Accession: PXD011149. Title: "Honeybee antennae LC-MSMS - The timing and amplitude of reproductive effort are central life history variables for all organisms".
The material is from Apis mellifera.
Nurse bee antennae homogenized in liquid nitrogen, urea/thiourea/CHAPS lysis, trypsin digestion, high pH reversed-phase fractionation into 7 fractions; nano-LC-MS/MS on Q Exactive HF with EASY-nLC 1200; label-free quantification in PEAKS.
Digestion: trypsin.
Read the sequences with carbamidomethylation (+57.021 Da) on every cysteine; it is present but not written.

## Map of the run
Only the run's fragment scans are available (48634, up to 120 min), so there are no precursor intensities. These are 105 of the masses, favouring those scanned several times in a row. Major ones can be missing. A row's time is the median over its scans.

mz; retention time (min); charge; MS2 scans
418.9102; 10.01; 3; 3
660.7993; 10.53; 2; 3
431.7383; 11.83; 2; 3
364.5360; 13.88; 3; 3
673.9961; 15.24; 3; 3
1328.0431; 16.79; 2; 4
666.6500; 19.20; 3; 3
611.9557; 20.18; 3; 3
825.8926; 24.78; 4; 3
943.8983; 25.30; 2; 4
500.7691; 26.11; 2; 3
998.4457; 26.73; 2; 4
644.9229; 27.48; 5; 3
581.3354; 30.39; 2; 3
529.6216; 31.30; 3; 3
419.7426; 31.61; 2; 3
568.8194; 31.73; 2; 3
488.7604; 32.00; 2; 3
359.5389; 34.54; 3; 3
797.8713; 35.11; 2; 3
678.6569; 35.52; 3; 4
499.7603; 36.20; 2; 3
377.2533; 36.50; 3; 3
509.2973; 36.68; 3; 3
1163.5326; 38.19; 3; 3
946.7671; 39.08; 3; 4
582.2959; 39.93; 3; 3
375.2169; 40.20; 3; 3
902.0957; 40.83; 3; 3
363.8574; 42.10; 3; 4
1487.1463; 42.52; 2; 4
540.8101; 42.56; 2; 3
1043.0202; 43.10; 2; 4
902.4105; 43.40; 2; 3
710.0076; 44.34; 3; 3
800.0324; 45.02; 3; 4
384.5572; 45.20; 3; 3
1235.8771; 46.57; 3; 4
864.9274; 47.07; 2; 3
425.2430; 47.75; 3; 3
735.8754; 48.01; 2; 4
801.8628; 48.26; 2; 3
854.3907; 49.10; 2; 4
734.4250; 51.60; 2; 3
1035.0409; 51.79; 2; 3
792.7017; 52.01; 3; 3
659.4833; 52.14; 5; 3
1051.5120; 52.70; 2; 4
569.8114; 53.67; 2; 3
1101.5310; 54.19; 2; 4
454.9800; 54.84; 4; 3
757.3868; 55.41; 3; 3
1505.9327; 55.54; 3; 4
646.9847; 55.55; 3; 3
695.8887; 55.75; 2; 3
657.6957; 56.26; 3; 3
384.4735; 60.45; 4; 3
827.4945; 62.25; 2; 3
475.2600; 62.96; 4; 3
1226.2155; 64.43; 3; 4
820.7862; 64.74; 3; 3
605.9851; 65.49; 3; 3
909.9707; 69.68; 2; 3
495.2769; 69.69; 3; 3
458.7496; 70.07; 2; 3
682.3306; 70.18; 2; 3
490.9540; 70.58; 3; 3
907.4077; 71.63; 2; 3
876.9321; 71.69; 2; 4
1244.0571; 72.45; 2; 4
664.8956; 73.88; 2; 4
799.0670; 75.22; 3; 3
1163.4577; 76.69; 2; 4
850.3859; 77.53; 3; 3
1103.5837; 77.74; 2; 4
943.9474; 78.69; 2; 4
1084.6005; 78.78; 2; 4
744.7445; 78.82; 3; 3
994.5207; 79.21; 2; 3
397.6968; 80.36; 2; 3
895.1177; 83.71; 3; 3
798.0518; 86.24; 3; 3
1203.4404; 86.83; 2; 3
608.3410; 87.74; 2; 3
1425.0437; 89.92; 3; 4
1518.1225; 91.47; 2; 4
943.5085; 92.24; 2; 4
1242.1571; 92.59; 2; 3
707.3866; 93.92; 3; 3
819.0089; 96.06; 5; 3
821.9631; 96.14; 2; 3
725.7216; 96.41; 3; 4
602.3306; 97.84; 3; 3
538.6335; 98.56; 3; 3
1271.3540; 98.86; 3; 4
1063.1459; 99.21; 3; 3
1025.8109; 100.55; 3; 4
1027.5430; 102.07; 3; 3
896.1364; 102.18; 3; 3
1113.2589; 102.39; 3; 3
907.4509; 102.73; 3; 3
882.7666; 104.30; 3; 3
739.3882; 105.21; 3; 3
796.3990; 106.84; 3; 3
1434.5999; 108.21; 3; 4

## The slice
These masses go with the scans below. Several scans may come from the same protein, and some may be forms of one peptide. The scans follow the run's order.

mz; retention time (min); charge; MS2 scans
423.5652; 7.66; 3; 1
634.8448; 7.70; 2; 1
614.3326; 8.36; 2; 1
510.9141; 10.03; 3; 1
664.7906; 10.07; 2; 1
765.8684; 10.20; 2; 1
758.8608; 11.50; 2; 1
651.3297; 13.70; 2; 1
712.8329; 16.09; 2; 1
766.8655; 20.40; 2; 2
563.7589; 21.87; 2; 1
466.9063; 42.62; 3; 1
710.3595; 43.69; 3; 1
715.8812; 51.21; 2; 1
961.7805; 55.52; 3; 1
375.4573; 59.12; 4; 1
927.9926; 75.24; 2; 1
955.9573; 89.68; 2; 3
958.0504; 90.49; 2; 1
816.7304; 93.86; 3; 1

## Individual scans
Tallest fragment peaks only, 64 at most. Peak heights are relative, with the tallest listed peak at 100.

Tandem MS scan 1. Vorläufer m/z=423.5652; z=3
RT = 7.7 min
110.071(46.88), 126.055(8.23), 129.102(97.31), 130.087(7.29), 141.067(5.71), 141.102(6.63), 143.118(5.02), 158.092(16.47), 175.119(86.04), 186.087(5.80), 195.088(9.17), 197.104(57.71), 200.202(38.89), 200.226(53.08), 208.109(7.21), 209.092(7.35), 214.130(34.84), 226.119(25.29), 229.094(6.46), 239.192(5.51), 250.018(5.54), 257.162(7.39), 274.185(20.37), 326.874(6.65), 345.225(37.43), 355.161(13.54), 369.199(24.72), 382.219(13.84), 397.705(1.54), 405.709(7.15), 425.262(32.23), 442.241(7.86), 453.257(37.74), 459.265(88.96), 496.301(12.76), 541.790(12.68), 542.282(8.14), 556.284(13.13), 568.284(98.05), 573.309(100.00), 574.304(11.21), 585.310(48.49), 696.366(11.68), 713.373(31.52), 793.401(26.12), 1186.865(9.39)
Top candidate: GRPAADKNNAVR (0.99)
Protein: High mobility group protein I (LOC100577909, A0A7M7MV50)
Fragment ions: 158.092 = y1-NH3, 175.119 = y1, 186.087 = internal NA, 197.104 = b2-NH3, 214.130 = b2, 229.094 = internal NN, 257.162 = y2-NH3, 274.185 = y2, 345.225 = y3, 355.161 = internal PAAD, 382.219 = b4, 405.709 = b8 2+, 425.262 = a5, 442.241 = y4-NH3, 453.257 = b5, 459.265 = y4, 556.284 = y5-NH3, 568.284 = b6, 573.309 = y5, 696.366 = b7, 793.401 = b8-NH3

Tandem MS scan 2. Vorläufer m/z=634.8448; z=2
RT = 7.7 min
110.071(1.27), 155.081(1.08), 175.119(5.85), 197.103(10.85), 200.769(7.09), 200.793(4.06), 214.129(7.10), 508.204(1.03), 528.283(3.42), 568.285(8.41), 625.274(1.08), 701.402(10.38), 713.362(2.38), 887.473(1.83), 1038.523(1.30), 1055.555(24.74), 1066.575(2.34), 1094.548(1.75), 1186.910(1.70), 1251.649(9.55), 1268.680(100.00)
Same neutral mass as scan 1, at another charge and at about the same time. The peaks in common include scan 1's b2, b6 and y1.
Top candidate: GRPAADKNNAVR (0.90)
Protein: High mobility group protein I (LOC100577909, A0A7M7MV50)
Fragment ions: 175.119 = y1, 197.103 = b2-NH3, 214.129 = b2, 528.283 = y10 2+, 568.285 = b6, 701.402 = y6, 887.473 = y8, 1038.523 = y10-NH3, 1055.555 = y10, 1268.680 = precursor

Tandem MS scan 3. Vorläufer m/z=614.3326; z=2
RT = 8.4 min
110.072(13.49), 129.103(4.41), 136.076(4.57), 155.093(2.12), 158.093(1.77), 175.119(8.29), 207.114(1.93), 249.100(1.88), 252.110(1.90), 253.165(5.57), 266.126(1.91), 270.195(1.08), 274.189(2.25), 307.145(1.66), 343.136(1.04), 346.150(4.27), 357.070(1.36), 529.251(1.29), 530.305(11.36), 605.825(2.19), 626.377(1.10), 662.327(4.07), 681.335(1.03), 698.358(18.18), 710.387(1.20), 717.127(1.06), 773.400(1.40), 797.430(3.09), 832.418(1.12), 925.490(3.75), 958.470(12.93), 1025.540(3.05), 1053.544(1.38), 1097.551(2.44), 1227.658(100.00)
Top candidate: IRGQQDVQQR (0.99)
Protein: Probable prefoldin subunit 2 (726085, A0A7M7GSN0)
Fragment ions: 158.093 = y1-NH3, 175.119 = y1, 253.165 = b2-NH3, 270.195 = b2, 530.305 = y4, 605.825 = precursor-NH3 2+, 681.335 = b6-NH3, 698.358 = b6, 773.400 = y6, 797.430 = b7, 925.490 = b8, 958.470 = y8, 1053.544 = b9, 1097.551 = y9-NH3, 1227.658 = precursor

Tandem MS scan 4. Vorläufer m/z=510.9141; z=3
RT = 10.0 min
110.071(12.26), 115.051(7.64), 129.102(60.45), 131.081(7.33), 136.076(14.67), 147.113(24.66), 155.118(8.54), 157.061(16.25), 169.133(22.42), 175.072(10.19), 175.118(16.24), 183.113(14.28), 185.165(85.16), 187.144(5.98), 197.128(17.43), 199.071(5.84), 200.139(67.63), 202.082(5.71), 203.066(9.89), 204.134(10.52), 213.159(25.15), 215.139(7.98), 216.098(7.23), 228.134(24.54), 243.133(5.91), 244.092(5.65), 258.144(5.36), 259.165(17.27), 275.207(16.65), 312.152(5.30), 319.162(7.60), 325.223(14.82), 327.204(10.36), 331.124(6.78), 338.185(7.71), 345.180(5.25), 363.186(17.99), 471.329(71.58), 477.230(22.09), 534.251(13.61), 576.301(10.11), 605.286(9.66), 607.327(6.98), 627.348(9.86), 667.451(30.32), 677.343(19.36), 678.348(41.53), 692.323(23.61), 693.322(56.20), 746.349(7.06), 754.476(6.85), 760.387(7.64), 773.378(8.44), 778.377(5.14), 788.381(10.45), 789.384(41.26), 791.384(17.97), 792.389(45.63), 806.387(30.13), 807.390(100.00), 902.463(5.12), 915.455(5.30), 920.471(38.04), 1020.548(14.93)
Top candidate: SDNEDDTSPVPVKK (0.90)
Protein: High mobility group protein I (LOC100577909, A0A7M7MV50)
Fragment ions: 129.102 = y1-H2O, 147.113 = y1, 175.072 = a2, 203.066 = b2, 275.207 = y2, 471.329 = y4, 667.451 = y6, 754.476 = y7

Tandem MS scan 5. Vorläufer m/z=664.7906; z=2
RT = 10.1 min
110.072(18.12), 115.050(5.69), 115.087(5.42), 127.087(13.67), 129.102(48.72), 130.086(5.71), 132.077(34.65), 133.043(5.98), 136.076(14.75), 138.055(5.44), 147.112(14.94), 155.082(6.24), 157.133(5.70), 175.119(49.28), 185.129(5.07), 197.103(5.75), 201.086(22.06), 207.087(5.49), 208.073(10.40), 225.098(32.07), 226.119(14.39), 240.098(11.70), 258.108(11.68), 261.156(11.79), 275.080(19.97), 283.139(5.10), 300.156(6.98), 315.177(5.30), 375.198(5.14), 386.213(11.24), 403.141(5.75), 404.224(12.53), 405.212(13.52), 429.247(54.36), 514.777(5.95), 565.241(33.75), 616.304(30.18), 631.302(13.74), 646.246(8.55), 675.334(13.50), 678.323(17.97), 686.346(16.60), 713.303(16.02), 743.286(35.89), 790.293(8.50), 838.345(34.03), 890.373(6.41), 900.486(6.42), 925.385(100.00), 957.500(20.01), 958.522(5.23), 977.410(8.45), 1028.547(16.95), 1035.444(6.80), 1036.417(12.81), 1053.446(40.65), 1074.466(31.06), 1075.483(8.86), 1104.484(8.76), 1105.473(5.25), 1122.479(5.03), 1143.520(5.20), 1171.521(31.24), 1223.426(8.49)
Top candidate: SHSDAEYYQTK (0.90)
Protein: Erlin-1 (551427, A0A7M7R9K8)
Fragment ions: 110.072 = imm. H, 129.102 = y1-H2O, 130.086 = y1-NH3, 136.076 = imm. Y, 147.112 = y1, 197.103 = a2, 207.087 = b2-H2O, 225.098 = b2, 790.293 = b7, 1104.484 = y9

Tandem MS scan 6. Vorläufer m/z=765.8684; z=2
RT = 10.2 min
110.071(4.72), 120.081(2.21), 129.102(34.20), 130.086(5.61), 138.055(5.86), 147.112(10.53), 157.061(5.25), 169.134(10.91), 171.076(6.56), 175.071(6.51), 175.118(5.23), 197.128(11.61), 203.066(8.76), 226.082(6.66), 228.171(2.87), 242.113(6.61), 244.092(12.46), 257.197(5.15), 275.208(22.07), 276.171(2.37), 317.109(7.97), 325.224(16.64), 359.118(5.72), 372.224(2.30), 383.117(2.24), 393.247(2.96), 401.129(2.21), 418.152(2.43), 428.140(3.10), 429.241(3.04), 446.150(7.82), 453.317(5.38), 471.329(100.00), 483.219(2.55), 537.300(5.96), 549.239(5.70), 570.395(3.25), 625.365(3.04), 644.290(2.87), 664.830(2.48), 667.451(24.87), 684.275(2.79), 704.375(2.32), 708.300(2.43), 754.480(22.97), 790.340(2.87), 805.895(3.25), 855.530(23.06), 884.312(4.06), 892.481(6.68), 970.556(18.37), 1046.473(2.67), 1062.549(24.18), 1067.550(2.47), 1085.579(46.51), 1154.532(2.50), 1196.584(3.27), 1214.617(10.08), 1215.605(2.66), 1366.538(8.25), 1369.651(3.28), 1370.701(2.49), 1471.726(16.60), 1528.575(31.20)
Same neutral mass as scan 4, in a different charge state and at about the same time. The peaks in common include scan 4's b2, y1, y2, y4, y6 and y7.
Top candidate: SDNEDDTSPVPVKK (0.99)
Protein: High mobility group protein I (LOC100577909, A0A7M7MV50)
Fragment ions: 129.102 = y1-H2O, 130.086 = y1-NH3, 147.112 = y1, 169.134 = internal PV-CO, 175.071 = a2, 197.128 = internal PV, 203.066 = b2, 226.082 = internal NE-H2O, 228.171 = internal VK, 244.092 = internal NE, 257.197 = y2-H2O, 275.208 = y2, 317.109 = b3, 325.224 = internal PVK, 359.118 = internal DNE, 393.247 = internal PVPV, 428.140 = b4-H2O, 446.150 = b4, 453.317 = y4-H2O, 471.329 = y4, 570.395 = y5, 664.830 = y12 2+, 667.451 = y6, 754.480 = y7, 855.530 = y8, 970.556 = y9, 1085.579 = y10, 1214.617 = y11

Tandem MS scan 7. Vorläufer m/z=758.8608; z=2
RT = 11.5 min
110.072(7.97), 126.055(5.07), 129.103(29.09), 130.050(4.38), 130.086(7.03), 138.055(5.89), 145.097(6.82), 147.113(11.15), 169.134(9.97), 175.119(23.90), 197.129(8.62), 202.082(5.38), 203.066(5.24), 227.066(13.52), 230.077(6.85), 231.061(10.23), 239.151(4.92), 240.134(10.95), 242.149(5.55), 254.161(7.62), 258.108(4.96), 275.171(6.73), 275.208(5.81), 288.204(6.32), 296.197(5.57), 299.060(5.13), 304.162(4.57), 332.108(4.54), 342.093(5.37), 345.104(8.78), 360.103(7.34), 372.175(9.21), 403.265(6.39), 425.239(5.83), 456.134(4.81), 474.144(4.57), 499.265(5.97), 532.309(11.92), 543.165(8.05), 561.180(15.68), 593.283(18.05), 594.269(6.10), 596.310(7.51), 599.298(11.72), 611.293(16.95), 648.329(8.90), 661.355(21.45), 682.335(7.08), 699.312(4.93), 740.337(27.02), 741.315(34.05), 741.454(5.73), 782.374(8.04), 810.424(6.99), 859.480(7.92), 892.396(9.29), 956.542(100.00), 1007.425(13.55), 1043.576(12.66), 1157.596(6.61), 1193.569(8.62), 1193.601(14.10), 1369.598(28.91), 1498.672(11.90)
Top candidate: [+42.0106]-SDDNSPVVEEQKK (0.99)
Protein: High mobility group protein I (LOC100577909, A0A7M7MV50)
Fragment ions: 129.103 = y1-H2O, 130.050 = b1, 130.086 = y1-NH3, 147.113 = y1, 227.066 = b2-H2O, 275.208 = y2, 296.197 = internal PVV, 332.108 = a3, 342.093 = b3-H2O, 345.104 = internal DDN, 360.103 = b3, 403.265 = y3, 425.239 = internal PVVE, 456.134 = b4-H2O, 474.144 = b4, 532.309 = y4, 543.165 = b5-H2O, 561.180 = b5, 661.355 = y5, 859.480 = y7, 956.542 = y8, 1043.576 = y9

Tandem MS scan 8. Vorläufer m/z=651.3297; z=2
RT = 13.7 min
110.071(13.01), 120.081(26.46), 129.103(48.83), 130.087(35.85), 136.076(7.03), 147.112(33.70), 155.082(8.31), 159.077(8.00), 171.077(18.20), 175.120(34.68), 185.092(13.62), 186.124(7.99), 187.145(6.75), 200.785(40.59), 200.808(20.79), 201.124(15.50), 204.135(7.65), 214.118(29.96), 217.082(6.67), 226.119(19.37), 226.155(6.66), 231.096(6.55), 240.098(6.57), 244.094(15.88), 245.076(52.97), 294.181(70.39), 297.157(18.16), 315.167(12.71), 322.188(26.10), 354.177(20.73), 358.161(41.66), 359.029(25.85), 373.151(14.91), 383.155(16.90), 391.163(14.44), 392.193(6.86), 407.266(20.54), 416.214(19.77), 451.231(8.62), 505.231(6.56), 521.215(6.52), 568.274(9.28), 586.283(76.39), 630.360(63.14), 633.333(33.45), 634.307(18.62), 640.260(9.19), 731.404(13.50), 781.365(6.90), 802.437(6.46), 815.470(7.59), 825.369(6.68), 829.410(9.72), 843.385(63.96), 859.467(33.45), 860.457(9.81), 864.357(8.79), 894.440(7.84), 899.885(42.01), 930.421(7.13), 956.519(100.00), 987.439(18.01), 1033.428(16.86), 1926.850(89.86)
Top candidate: GGETPGATPGLSTR via the M+1 peak (0.99)
Protein: Splicing factor 3B subunit 1 isoform X1 (551331, A0A7M7R997)
Fragment ions: 175.120 = y1, 244.094 = b3, 630.360 = y6, 731.404 = y7, 802.437 = y8, 825.369 = b10, 859.467 = y9, 956.519 = y10

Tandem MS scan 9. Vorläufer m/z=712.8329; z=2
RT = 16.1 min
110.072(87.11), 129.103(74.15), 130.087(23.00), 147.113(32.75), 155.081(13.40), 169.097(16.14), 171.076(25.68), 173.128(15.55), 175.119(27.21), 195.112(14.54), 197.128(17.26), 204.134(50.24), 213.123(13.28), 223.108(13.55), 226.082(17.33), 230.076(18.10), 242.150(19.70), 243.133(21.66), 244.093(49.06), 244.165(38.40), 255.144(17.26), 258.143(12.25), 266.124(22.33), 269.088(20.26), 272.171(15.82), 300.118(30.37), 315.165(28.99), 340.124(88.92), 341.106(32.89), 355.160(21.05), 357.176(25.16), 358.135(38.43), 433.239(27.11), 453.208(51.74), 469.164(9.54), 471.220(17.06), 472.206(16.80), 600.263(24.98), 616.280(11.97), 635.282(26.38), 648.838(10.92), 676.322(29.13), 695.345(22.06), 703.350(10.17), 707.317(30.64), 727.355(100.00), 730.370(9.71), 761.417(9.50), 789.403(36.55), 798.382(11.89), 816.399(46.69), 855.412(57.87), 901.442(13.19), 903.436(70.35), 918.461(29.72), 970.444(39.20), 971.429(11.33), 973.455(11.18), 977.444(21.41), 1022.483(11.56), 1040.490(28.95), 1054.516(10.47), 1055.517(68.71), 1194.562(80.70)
Top candidate: ETPGHSGWAETPR (0.99)
Protein: Splicing factor 3B subunit 1 isoform X1 (551331, A0A7M7R997)
Fragment ions: 110.072 = imm. H, 175.119 = y1, 255.144 = y2-NH3, 272.171 = y2, 798.382 = y7-H2O, 816.399 = y7, 903.436 = y8, 1022.483 = y9-H2O, 1040.490 = y9, 1194.562 = y11

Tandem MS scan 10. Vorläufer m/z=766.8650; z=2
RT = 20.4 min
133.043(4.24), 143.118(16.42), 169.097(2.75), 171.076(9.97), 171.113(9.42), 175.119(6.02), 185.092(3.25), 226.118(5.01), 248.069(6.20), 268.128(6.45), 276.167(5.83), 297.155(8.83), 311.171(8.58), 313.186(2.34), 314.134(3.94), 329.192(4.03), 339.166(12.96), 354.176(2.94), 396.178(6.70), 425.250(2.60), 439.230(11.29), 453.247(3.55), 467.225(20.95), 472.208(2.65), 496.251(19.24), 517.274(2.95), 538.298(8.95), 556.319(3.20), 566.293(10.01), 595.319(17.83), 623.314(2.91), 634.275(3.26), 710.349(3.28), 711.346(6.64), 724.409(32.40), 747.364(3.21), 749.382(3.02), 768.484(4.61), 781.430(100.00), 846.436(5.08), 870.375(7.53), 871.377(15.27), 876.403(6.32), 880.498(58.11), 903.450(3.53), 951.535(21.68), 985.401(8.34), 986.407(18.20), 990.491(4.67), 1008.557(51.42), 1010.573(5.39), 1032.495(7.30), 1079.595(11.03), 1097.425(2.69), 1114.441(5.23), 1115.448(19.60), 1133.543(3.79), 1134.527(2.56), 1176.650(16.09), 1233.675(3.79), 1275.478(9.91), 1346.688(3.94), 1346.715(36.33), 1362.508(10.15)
Top candidate: no peptide assigned
A peptide near this m/z would explain some peaks: GLSCEDCDVGYTR [z=2] - 171.113 = b2, 175.119 = y1, 276.167 = y2, 439.230 = y3, 496.251 = y4, 595.319 = y5, 710.349 = y6, 870.375 = y7, 985.401 = y8, 1114.441 = y9

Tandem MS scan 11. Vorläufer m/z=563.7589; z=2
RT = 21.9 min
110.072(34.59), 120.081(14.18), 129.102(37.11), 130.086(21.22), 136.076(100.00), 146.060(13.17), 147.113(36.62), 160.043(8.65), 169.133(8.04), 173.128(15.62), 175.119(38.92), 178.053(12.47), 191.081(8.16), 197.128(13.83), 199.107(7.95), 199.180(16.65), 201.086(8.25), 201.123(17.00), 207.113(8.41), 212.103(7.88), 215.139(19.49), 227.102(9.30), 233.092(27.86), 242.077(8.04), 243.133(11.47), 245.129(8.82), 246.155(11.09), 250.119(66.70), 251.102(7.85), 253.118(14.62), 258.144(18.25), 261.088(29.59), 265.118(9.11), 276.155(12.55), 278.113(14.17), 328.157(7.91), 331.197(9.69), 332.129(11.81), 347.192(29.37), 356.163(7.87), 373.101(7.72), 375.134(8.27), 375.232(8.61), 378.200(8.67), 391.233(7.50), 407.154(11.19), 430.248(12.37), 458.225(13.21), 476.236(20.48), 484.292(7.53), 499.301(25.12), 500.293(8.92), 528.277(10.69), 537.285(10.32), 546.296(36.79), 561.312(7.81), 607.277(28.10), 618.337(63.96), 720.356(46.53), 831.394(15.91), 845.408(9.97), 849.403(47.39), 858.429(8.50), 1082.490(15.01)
Top candidate: NYELMEAEK (0.99)
Protein: Erlin-1 (551427, A0A7M7R9K8)
Fragment ions: 129.102 = y1-H2O, 130.086 = y1-NH3, 136.076 = imm. Y, 147.113 = y1, 201.086 = internal EA, 215.139 = internal EL-CO, 243.133 = internal EL, 250.119 = a2, 258.144 = y2-H2O, 261.088 = b2-NH3, 276.155 = y2, 278.113 = b2, 332.129 = internal MEA, 347.192 = y3, 407.154 = b3, 458.225 = y4-H2O, 476.236 = y4, 607.277 = y5, 720.356 = y6, 831.394 = y7-H2O, 849.403 = y7

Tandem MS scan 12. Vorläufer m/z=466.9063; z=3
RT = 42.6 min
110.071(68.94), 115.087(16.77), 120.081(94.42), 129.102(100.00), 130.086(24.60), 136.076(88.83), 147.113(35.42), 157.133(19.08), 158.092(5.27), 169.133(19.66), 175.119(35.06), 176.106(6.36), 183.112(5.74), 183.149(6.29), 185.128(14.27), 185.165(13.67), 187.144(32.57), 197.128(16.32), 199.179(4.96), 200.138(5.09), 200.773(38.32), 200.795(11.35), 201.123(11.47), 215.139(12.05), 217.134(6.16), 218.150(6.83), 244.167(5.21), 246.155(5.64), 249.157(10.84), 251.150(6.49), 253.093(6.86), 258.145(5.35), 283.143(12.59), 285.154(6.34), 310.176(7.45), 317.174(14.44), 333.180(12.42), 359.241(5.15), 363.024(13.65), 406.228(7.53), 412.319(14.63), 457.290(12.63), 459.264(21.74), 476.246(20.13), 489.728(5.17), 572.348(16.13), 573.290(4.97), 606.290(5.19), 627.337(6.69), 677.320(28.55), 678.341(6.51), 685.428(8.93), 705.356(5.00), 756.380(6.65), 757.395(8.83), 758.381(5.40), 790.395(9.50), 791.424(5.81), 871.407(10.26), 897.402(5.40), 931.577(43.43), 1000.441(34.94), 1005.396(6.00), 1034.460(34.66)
Top candidate: IATIEDEMHLAR (0.99)
Protein: Erlin-1 (551427, A0A7M7R9K8)
Fragment ions: 110.071 = imm. H, 157.133 = a2, 158.092 = y1-NH3, 175.119 = y1, 185.128 = b2, 246.155 = y2, 359.241 = y3, 627.337 = y5, 756.380 = y6, 871.407 = y7, 1000.441 = y8

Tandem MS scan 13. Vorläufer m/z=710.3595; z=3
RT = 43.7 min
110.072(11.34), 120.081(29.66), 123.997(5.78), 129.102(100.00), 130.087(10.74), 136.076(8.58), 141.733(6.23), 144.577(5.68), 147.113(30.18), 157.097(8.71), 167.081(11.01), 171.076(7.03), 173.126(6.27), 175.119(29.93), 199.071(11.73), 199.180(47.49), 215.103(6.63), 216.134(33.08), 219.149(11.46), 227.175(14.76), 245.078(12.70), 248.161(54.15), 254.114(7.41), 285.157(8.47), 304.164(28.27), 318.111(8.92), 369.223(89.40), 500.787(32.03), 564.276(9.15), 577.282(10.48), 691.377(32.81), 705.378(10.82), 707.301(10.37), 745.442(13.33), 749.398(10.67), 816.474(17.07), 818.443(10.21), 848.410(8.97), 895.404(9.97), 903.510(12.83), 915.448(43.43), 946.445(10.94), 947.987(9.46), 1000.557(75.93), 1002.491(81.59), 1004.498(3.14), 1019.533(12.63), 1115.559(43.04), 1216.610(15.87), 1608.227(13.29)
Top candidate: LLVDVDEETLSPEEQKER (0.90)
Protein: Splicing factor 3B subunit 1 isoform X1 (551331, A0A7M7R997)
Fragment ions: 175.119 = y1, 199.180 = a2, 227.175 = b2, 304.164 = y2, 915.448 = y7, 1002.491 = y8, 1115.559 = y9, 1216.610 = y10

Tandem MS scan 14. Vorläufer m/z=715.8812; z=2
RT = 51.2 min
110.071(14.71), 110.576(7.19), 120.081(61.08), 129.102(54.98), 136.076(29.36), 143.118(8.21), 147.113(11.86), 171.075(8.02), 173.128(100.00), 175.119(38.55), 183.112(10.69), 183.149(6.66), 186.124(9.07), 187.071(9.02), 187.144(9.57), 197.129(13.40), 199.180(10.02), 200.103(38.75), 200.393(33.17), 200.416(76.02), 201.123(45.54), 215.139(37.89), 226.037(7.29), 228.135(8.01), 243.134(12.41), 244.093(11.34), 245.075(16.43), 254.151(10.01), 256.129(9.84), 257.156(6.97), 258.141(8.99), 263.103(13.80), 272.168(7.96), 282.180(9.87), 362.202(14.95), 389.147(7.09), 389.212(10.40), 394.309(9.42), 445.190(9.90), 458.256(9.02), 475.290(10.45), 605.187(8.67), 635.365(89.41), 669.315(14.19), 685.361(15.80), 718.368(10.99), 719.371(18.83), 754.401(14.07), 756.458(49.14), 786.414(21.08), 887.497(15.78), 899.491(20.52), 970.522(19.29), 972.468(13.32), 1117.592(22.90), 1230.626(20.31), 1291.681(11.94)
Top candidate: TVEDVMPALITNK (0.99)
Protein: Probable prefoldin subunit 2 (726085, A0A7M7GSN0)
Fragment ions: 129.102 = y1-H2O, 147.113 = y1, 173.128 = a2, 183.112 = b2-H2O, 201.123 = b2, 282.180 = internal PAL, 362.202 = y3, 445.190 = b4, 458.256 = y4-NH3, 475.290 = y4, 756.458 = y7, 887.497 = y8, 1230.626 = y11

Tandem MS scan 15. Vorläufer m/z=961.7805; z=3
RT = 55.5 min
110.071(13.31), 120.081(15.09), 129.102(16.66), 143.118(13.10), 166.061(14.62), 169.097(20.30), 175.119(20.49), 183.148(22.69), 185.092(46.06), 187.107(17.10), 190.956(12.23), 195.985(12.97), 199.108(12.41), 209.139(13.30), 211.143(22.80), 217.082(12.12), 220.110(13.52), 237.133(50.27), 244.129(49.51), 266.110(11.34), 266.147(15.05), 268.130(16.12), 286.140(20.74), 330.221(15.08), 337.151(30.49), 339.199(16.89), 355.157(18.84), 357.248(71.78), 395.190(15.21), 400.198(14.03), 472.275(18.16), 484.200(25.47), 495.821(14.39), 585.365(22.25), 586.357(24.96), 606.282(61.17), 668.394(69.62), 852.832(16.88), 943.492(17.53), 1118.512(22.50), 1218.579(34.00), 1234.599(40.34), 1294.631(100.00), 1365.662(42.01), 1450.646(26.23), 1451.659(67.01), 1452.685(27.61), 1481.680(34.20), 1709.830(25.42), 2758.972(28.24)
Top candidate: [+42.0106]-AATSEEPSVMEPSQTNSGQNQPVDPLK (0.60)
Protein: Ran-binding protein 9 (LOC107964022, A0A7M7SQA8), if the peptide is right
Fragment ions: 129.102 = y1-H2O, 185.092 = b2, 268.130 = b3-H2O, 286.140 = b3, 355.157 = b4-H2O, 357.248 = y3, 472.275 = y4, 484.200 = b5-H2O, 668.394 = y6, 1118.512 = y21-NH3 2+, 1709.830 = y16

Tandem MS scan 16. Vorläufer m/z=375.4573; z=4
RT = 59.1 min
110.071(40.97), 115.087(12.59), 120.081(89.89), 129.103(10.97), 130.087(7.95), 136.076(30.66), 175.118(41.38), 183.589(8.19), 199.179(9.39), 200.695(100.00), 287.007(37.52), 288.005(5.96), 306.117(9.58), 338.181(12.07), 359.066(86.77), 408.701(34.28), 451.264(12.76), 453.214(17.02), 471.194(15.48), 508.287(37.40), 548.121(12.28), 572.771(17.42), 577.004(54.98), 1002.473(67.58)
Top candidate: none found

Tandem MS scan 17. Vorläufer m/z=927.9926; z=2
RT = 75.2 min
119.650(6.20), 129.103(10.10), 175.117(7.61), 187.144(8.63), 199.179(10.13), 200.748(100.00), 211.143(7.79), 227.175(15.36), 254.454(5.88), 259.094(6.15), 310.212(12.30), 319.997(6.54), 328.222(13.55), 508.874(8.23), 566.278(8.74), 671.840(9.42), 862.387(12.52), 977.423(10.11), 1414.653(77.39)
Top candidate: IITLPLNLDNVSEEER (0.90)
Protein: 39S ribosomal protein L55, mitochondrial (LOC107965674, A0A7M7IJD4)
Fragment ions: 175.117 = y1, 199.179 = a2, 211.143 = internal LP, 227.175 = b2, 259.094 = internal EE, 310.212 = b3-H2O, 328.222 = b3, 862.387 = y7, 977.423 = y8, 1414.653 = y12

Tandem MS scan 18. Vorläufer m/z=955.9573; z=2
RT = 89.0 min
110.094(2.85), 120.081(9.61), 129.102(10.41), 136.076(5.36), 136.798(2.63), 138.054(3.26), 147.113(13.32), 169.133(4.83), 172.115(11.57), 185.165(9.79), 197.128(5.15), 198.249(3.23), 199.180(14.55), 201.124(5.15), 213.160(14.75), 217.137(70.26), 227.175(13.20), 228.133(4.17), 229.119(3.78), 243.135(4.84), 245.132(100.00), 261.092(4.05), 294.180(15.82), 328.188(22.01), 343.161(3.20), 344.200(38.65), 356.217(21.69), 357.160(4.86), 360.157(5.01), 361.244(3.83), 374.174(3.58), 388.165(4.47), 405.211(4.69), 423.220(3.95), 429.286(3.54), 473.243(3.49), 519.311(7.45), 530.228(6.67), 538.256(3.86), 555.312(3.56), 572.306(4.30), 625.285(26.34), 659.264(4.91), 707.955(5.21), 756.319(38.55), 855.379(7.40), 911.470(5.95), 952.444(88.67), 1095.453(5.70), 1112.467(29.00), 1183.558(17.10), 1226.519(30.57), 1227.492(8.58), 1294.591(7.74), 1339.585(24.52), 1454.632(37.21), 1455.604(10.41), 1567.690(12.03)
Top candidate: MLVLDLNCPVMSDEFK (0.99)
Protein: Innexin (724832, A0A7M7LN93)
Fragment ions: 120.081 = imm. F, 129.102 = y1-H2O, 147.113 = y1, 169.133 = internal PV-CO, 185.165 = internal LV-CO, 197.128 = internal PV, 201.124 = internal LD-CO, 213.160 = internal LV, 217.137 = a2, 228.133 = internal LN, 229.119 = internal LD, 245.132 = b2, 294.180 = y2, 328.188 = internal VLD, 343.161 = internal DLN, 344.200 = b3, 357.160 = internal CPV, 388.165 = internal LNC, 405.211 = y3-H2O, 423.220 = y3, 530.228 = internal PVMSD, 538.256 = y4, 572.306 = b5, 625.285 = y5, 659.264 = internal PVMSDE, 756.319 = y6, 855.379 = y7, 952.444 = y8, 1095.453 = y9-NH3, 1112.467 = y9, 1226.519 = y10, 1339.585 = y11, 1454.632 = y12, 1567.690 = y13

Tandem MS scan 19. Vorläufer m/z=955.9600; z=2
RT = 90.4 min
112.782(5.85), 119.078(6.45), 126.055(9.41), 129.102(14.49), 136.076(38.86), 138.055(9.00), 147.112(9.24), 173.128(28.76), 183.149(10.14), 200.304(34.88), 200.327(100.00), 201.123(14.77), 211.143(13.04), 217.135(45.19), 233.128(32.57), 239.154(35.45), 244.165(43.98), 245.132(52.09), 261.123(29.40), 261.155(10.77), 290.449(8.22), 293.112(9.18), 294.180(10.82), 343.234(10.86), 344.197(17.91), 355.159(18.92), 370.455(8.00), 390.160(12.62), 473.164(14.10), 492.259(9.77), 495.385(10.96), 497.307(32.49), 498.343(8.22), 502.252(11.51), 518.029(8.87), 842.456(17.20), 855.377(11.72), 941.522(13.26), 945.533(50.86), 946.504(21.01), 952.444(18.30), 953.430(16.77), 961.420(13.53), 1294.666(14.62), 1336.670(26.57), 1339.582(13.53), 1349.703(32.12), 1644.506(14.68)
Same precursor as scan 18. Recurring here: scan 18's b2, b3, y1, y2, y7, y8 and y11.
Top candidate: MLVLDLNCPVMSDEFK (0.90)
Protein: Innexin (724832, A0A7M7LN93)
Fragment ions: 129.102 = y1-H2O, 147.112 = y1, 217.135 = a2, 245.132 = b2, 294.180 = y2, 344.197 = b3, 855.377 = y7, 952.444 = y8, 1339.582 = y11

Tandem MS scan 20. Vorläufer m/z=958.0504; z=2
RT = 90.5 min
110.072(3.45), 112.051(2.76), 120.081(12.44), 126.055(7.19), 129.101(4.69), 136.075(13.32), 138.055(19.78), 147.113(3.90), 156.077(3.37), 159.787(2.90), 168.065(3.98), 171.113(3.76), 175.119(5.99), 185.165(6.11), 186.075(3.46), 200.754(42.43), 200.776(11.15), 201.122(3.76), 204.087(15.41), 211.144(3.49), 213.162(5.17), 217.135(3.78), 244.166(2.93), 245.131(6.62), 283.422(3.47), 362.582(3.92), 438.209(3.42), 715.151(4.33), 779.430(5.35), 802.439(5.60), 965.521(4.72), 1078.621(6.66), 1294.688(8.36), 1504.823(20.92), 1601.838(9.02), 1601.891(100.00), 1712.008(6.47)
Top candidate: VITPPITDLSVVGTYIAR (0.90)
Protein: Integral membrane protein 2 (LOC409366, A0A7M7MVN9)
Fragment ions: 136.075 = imm. Y, 175.119 = y1, 185.165 = a2, 201.122 = internal LS, 211.144 = internal PI, 213.162 = b2, 779.430 = y7, 1078.621 = y10, 1294.688 = y12, 1504.823 = y14, 1601.891 = y15

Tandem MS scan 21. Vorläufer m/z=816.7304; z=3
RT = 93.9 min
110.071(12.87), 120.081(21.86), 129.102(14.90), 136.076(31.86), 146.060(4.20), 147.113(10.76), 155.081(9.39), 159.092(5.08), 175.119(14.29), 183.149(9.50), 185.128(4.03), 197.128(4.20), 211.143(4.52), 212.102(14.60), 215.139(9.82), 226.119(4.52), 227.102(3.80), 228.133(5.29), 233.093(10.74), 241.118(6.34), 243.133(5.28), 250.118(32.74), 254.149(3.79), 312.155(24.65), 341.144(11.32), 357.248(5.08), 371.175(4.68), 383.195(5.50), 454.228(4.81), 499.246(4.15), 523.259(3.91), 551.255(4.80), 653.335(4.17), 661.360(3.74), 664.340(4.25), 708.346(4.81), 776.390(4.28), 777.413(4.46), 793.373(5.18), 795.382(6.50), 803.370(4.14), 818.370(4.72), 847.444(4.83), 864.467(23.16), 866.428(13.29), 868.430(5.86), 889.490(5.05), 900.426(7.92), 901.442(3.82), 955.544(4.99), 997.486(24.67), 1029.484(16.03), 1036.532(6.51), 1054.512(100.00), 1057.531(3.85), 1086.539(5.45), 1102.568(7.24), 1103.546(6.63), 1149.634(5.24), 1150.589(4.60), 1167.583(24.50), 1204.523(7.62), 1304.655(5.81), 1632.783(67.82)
Top candidate: NYPNELLGDQHIGPPFFGNYR (0.90)
Protein: Uncharacterized protein LOC107964934 isoform X1 (LOC107964934, A0A7M7M0V6)
Fragment ions: 110.071 = imm. H, 120.081 = imm. F, 136.076 = imm. Y, 155.081 = internal GP, 175.119 = y1, 212.102 = internal PN, 215.139 = internal EL-CO, 243.133 = internal EL, 250.118 = a2, 341.144 = internal PNE, 454.228 = internal PNEL, 499.246 = y8 2+, 708.346 = y12-NH3 2+, 803.370 = y6, 900.426 = y7, 901.442 = b8, 997.486 = y8, 1054.512 = y9, 1150.589 = y10-NH3, 1167.583 = y10, 1304.655 = y11

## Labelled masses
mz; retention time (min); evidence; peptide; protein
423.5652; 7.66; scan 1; GRPAADKNNAVR; High mobility group protein I (A0A7M7MV50)
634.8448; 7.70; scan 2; GRPAADKNNAVR; High mobility group protein I (A0A7M7MV50)
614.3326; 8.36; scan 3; IRGQQDVQQR; Probable prefoldin subunit 2 (A0A7M7GSN0)
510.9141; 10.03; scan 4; SDNEDDTSPVPVKK; High mobility group protein I (A0A7M7MV50)
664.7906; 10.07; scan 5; SHSDAEYYQTK; Erlin-1 (A0A7M7R9K8)
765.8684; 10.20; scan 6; SDNEDDTSPVPVKK; High mobility group protein I (A0A7M7MV50)
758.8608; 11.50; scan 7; [+42.0106]-SDDNSPVVEEQKK; High mobility group protein I (A0A7M7MV50)
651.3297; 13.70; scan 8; GGETPGATPGLSTR via the M+1 peak; Splicing factor 3B subunit 1 isoform X1 (A0A7M7R997)
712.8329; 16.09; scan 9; ETPGHSGWAETPR; Splicing factor 3B subunit 1 isoform X1 (A0A7M7R997)
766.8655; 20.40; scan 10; not assigned; -
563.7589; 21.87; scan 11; NYELMEAEK; Erlin-1 (A0A7M7R9K8)
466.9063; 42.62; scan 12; IATIEDEMHLAR; Erlin-1 (A0A7M7R9K8)
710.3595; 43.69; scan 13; LLVDVDEETLSPEEQKER; Splicing factor 3B subunit 1 isoform X1 (A0A7M7R997)
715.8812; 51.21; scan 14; TVEDVMPALITNK; Probable prefoldin subunit 2 (A0A7M7GSN0)
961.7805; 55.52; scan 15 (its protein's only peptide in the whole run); [+42.0106]-AATSEEPSVMEPSQTNSGQNQPVDPLK (uncertain); Ran-binding protein 9 (A0A7M7SQA8), if the peptide is right (rests on one peptide)
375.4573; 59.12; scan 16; not assigned; -
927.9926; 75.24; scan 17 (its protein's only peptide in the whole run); IITLPLNLDNVSEEER; 39S ribosomal protein L55, mitochondrial (A0A7M7IJD4) (rests on one peptide)
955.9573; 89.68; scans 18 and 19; MLVLDLNCPVMSDEFK; Innexin (A0A7M7LN93)
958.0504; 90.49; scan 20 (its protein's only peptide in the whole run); VITPPITDLSVVGTYIAR; Integral membrane protein 2 (A0A7M7MVN9) (rests on one peptide)
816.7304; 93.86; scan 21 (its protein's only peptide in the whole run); NYPNELLGDQHIGPPFFGNYR; Uncharacterized protein LOC107964934 isoform X1 (A0A7M7M0V6) (rests on one peptide)

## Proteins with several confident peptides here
- Scans 1, 2, 4, 6 and 7: 3 peptides of High mobility group protein I (LOC100577909, A0A7M7MV50). These scans cover residues 2-14, 34-45 and 49-62 of its 117 residues.
- Scans 3 and 14: 2 peptides of Probable prefoldin subunit 2 (726085, A0A7M7GSN0). These scans cover residues 76-88 and 120-129 of its 154 residues.
- Scans 5, 11 and 12: 3 peptides of Erlin-1 (551427, A0A7M7R9K8). These scans cover residues 182-190, 242-253 and 256-266 of its 324 residues.
- Scans 8, 9 and 13: 3 peptides of Splicing factor 3B subunit 1 isoform X1 (551331, A0A7M7R997). These scans cover residues 240-253, 296-308 and 489-506 of its 1315 residues.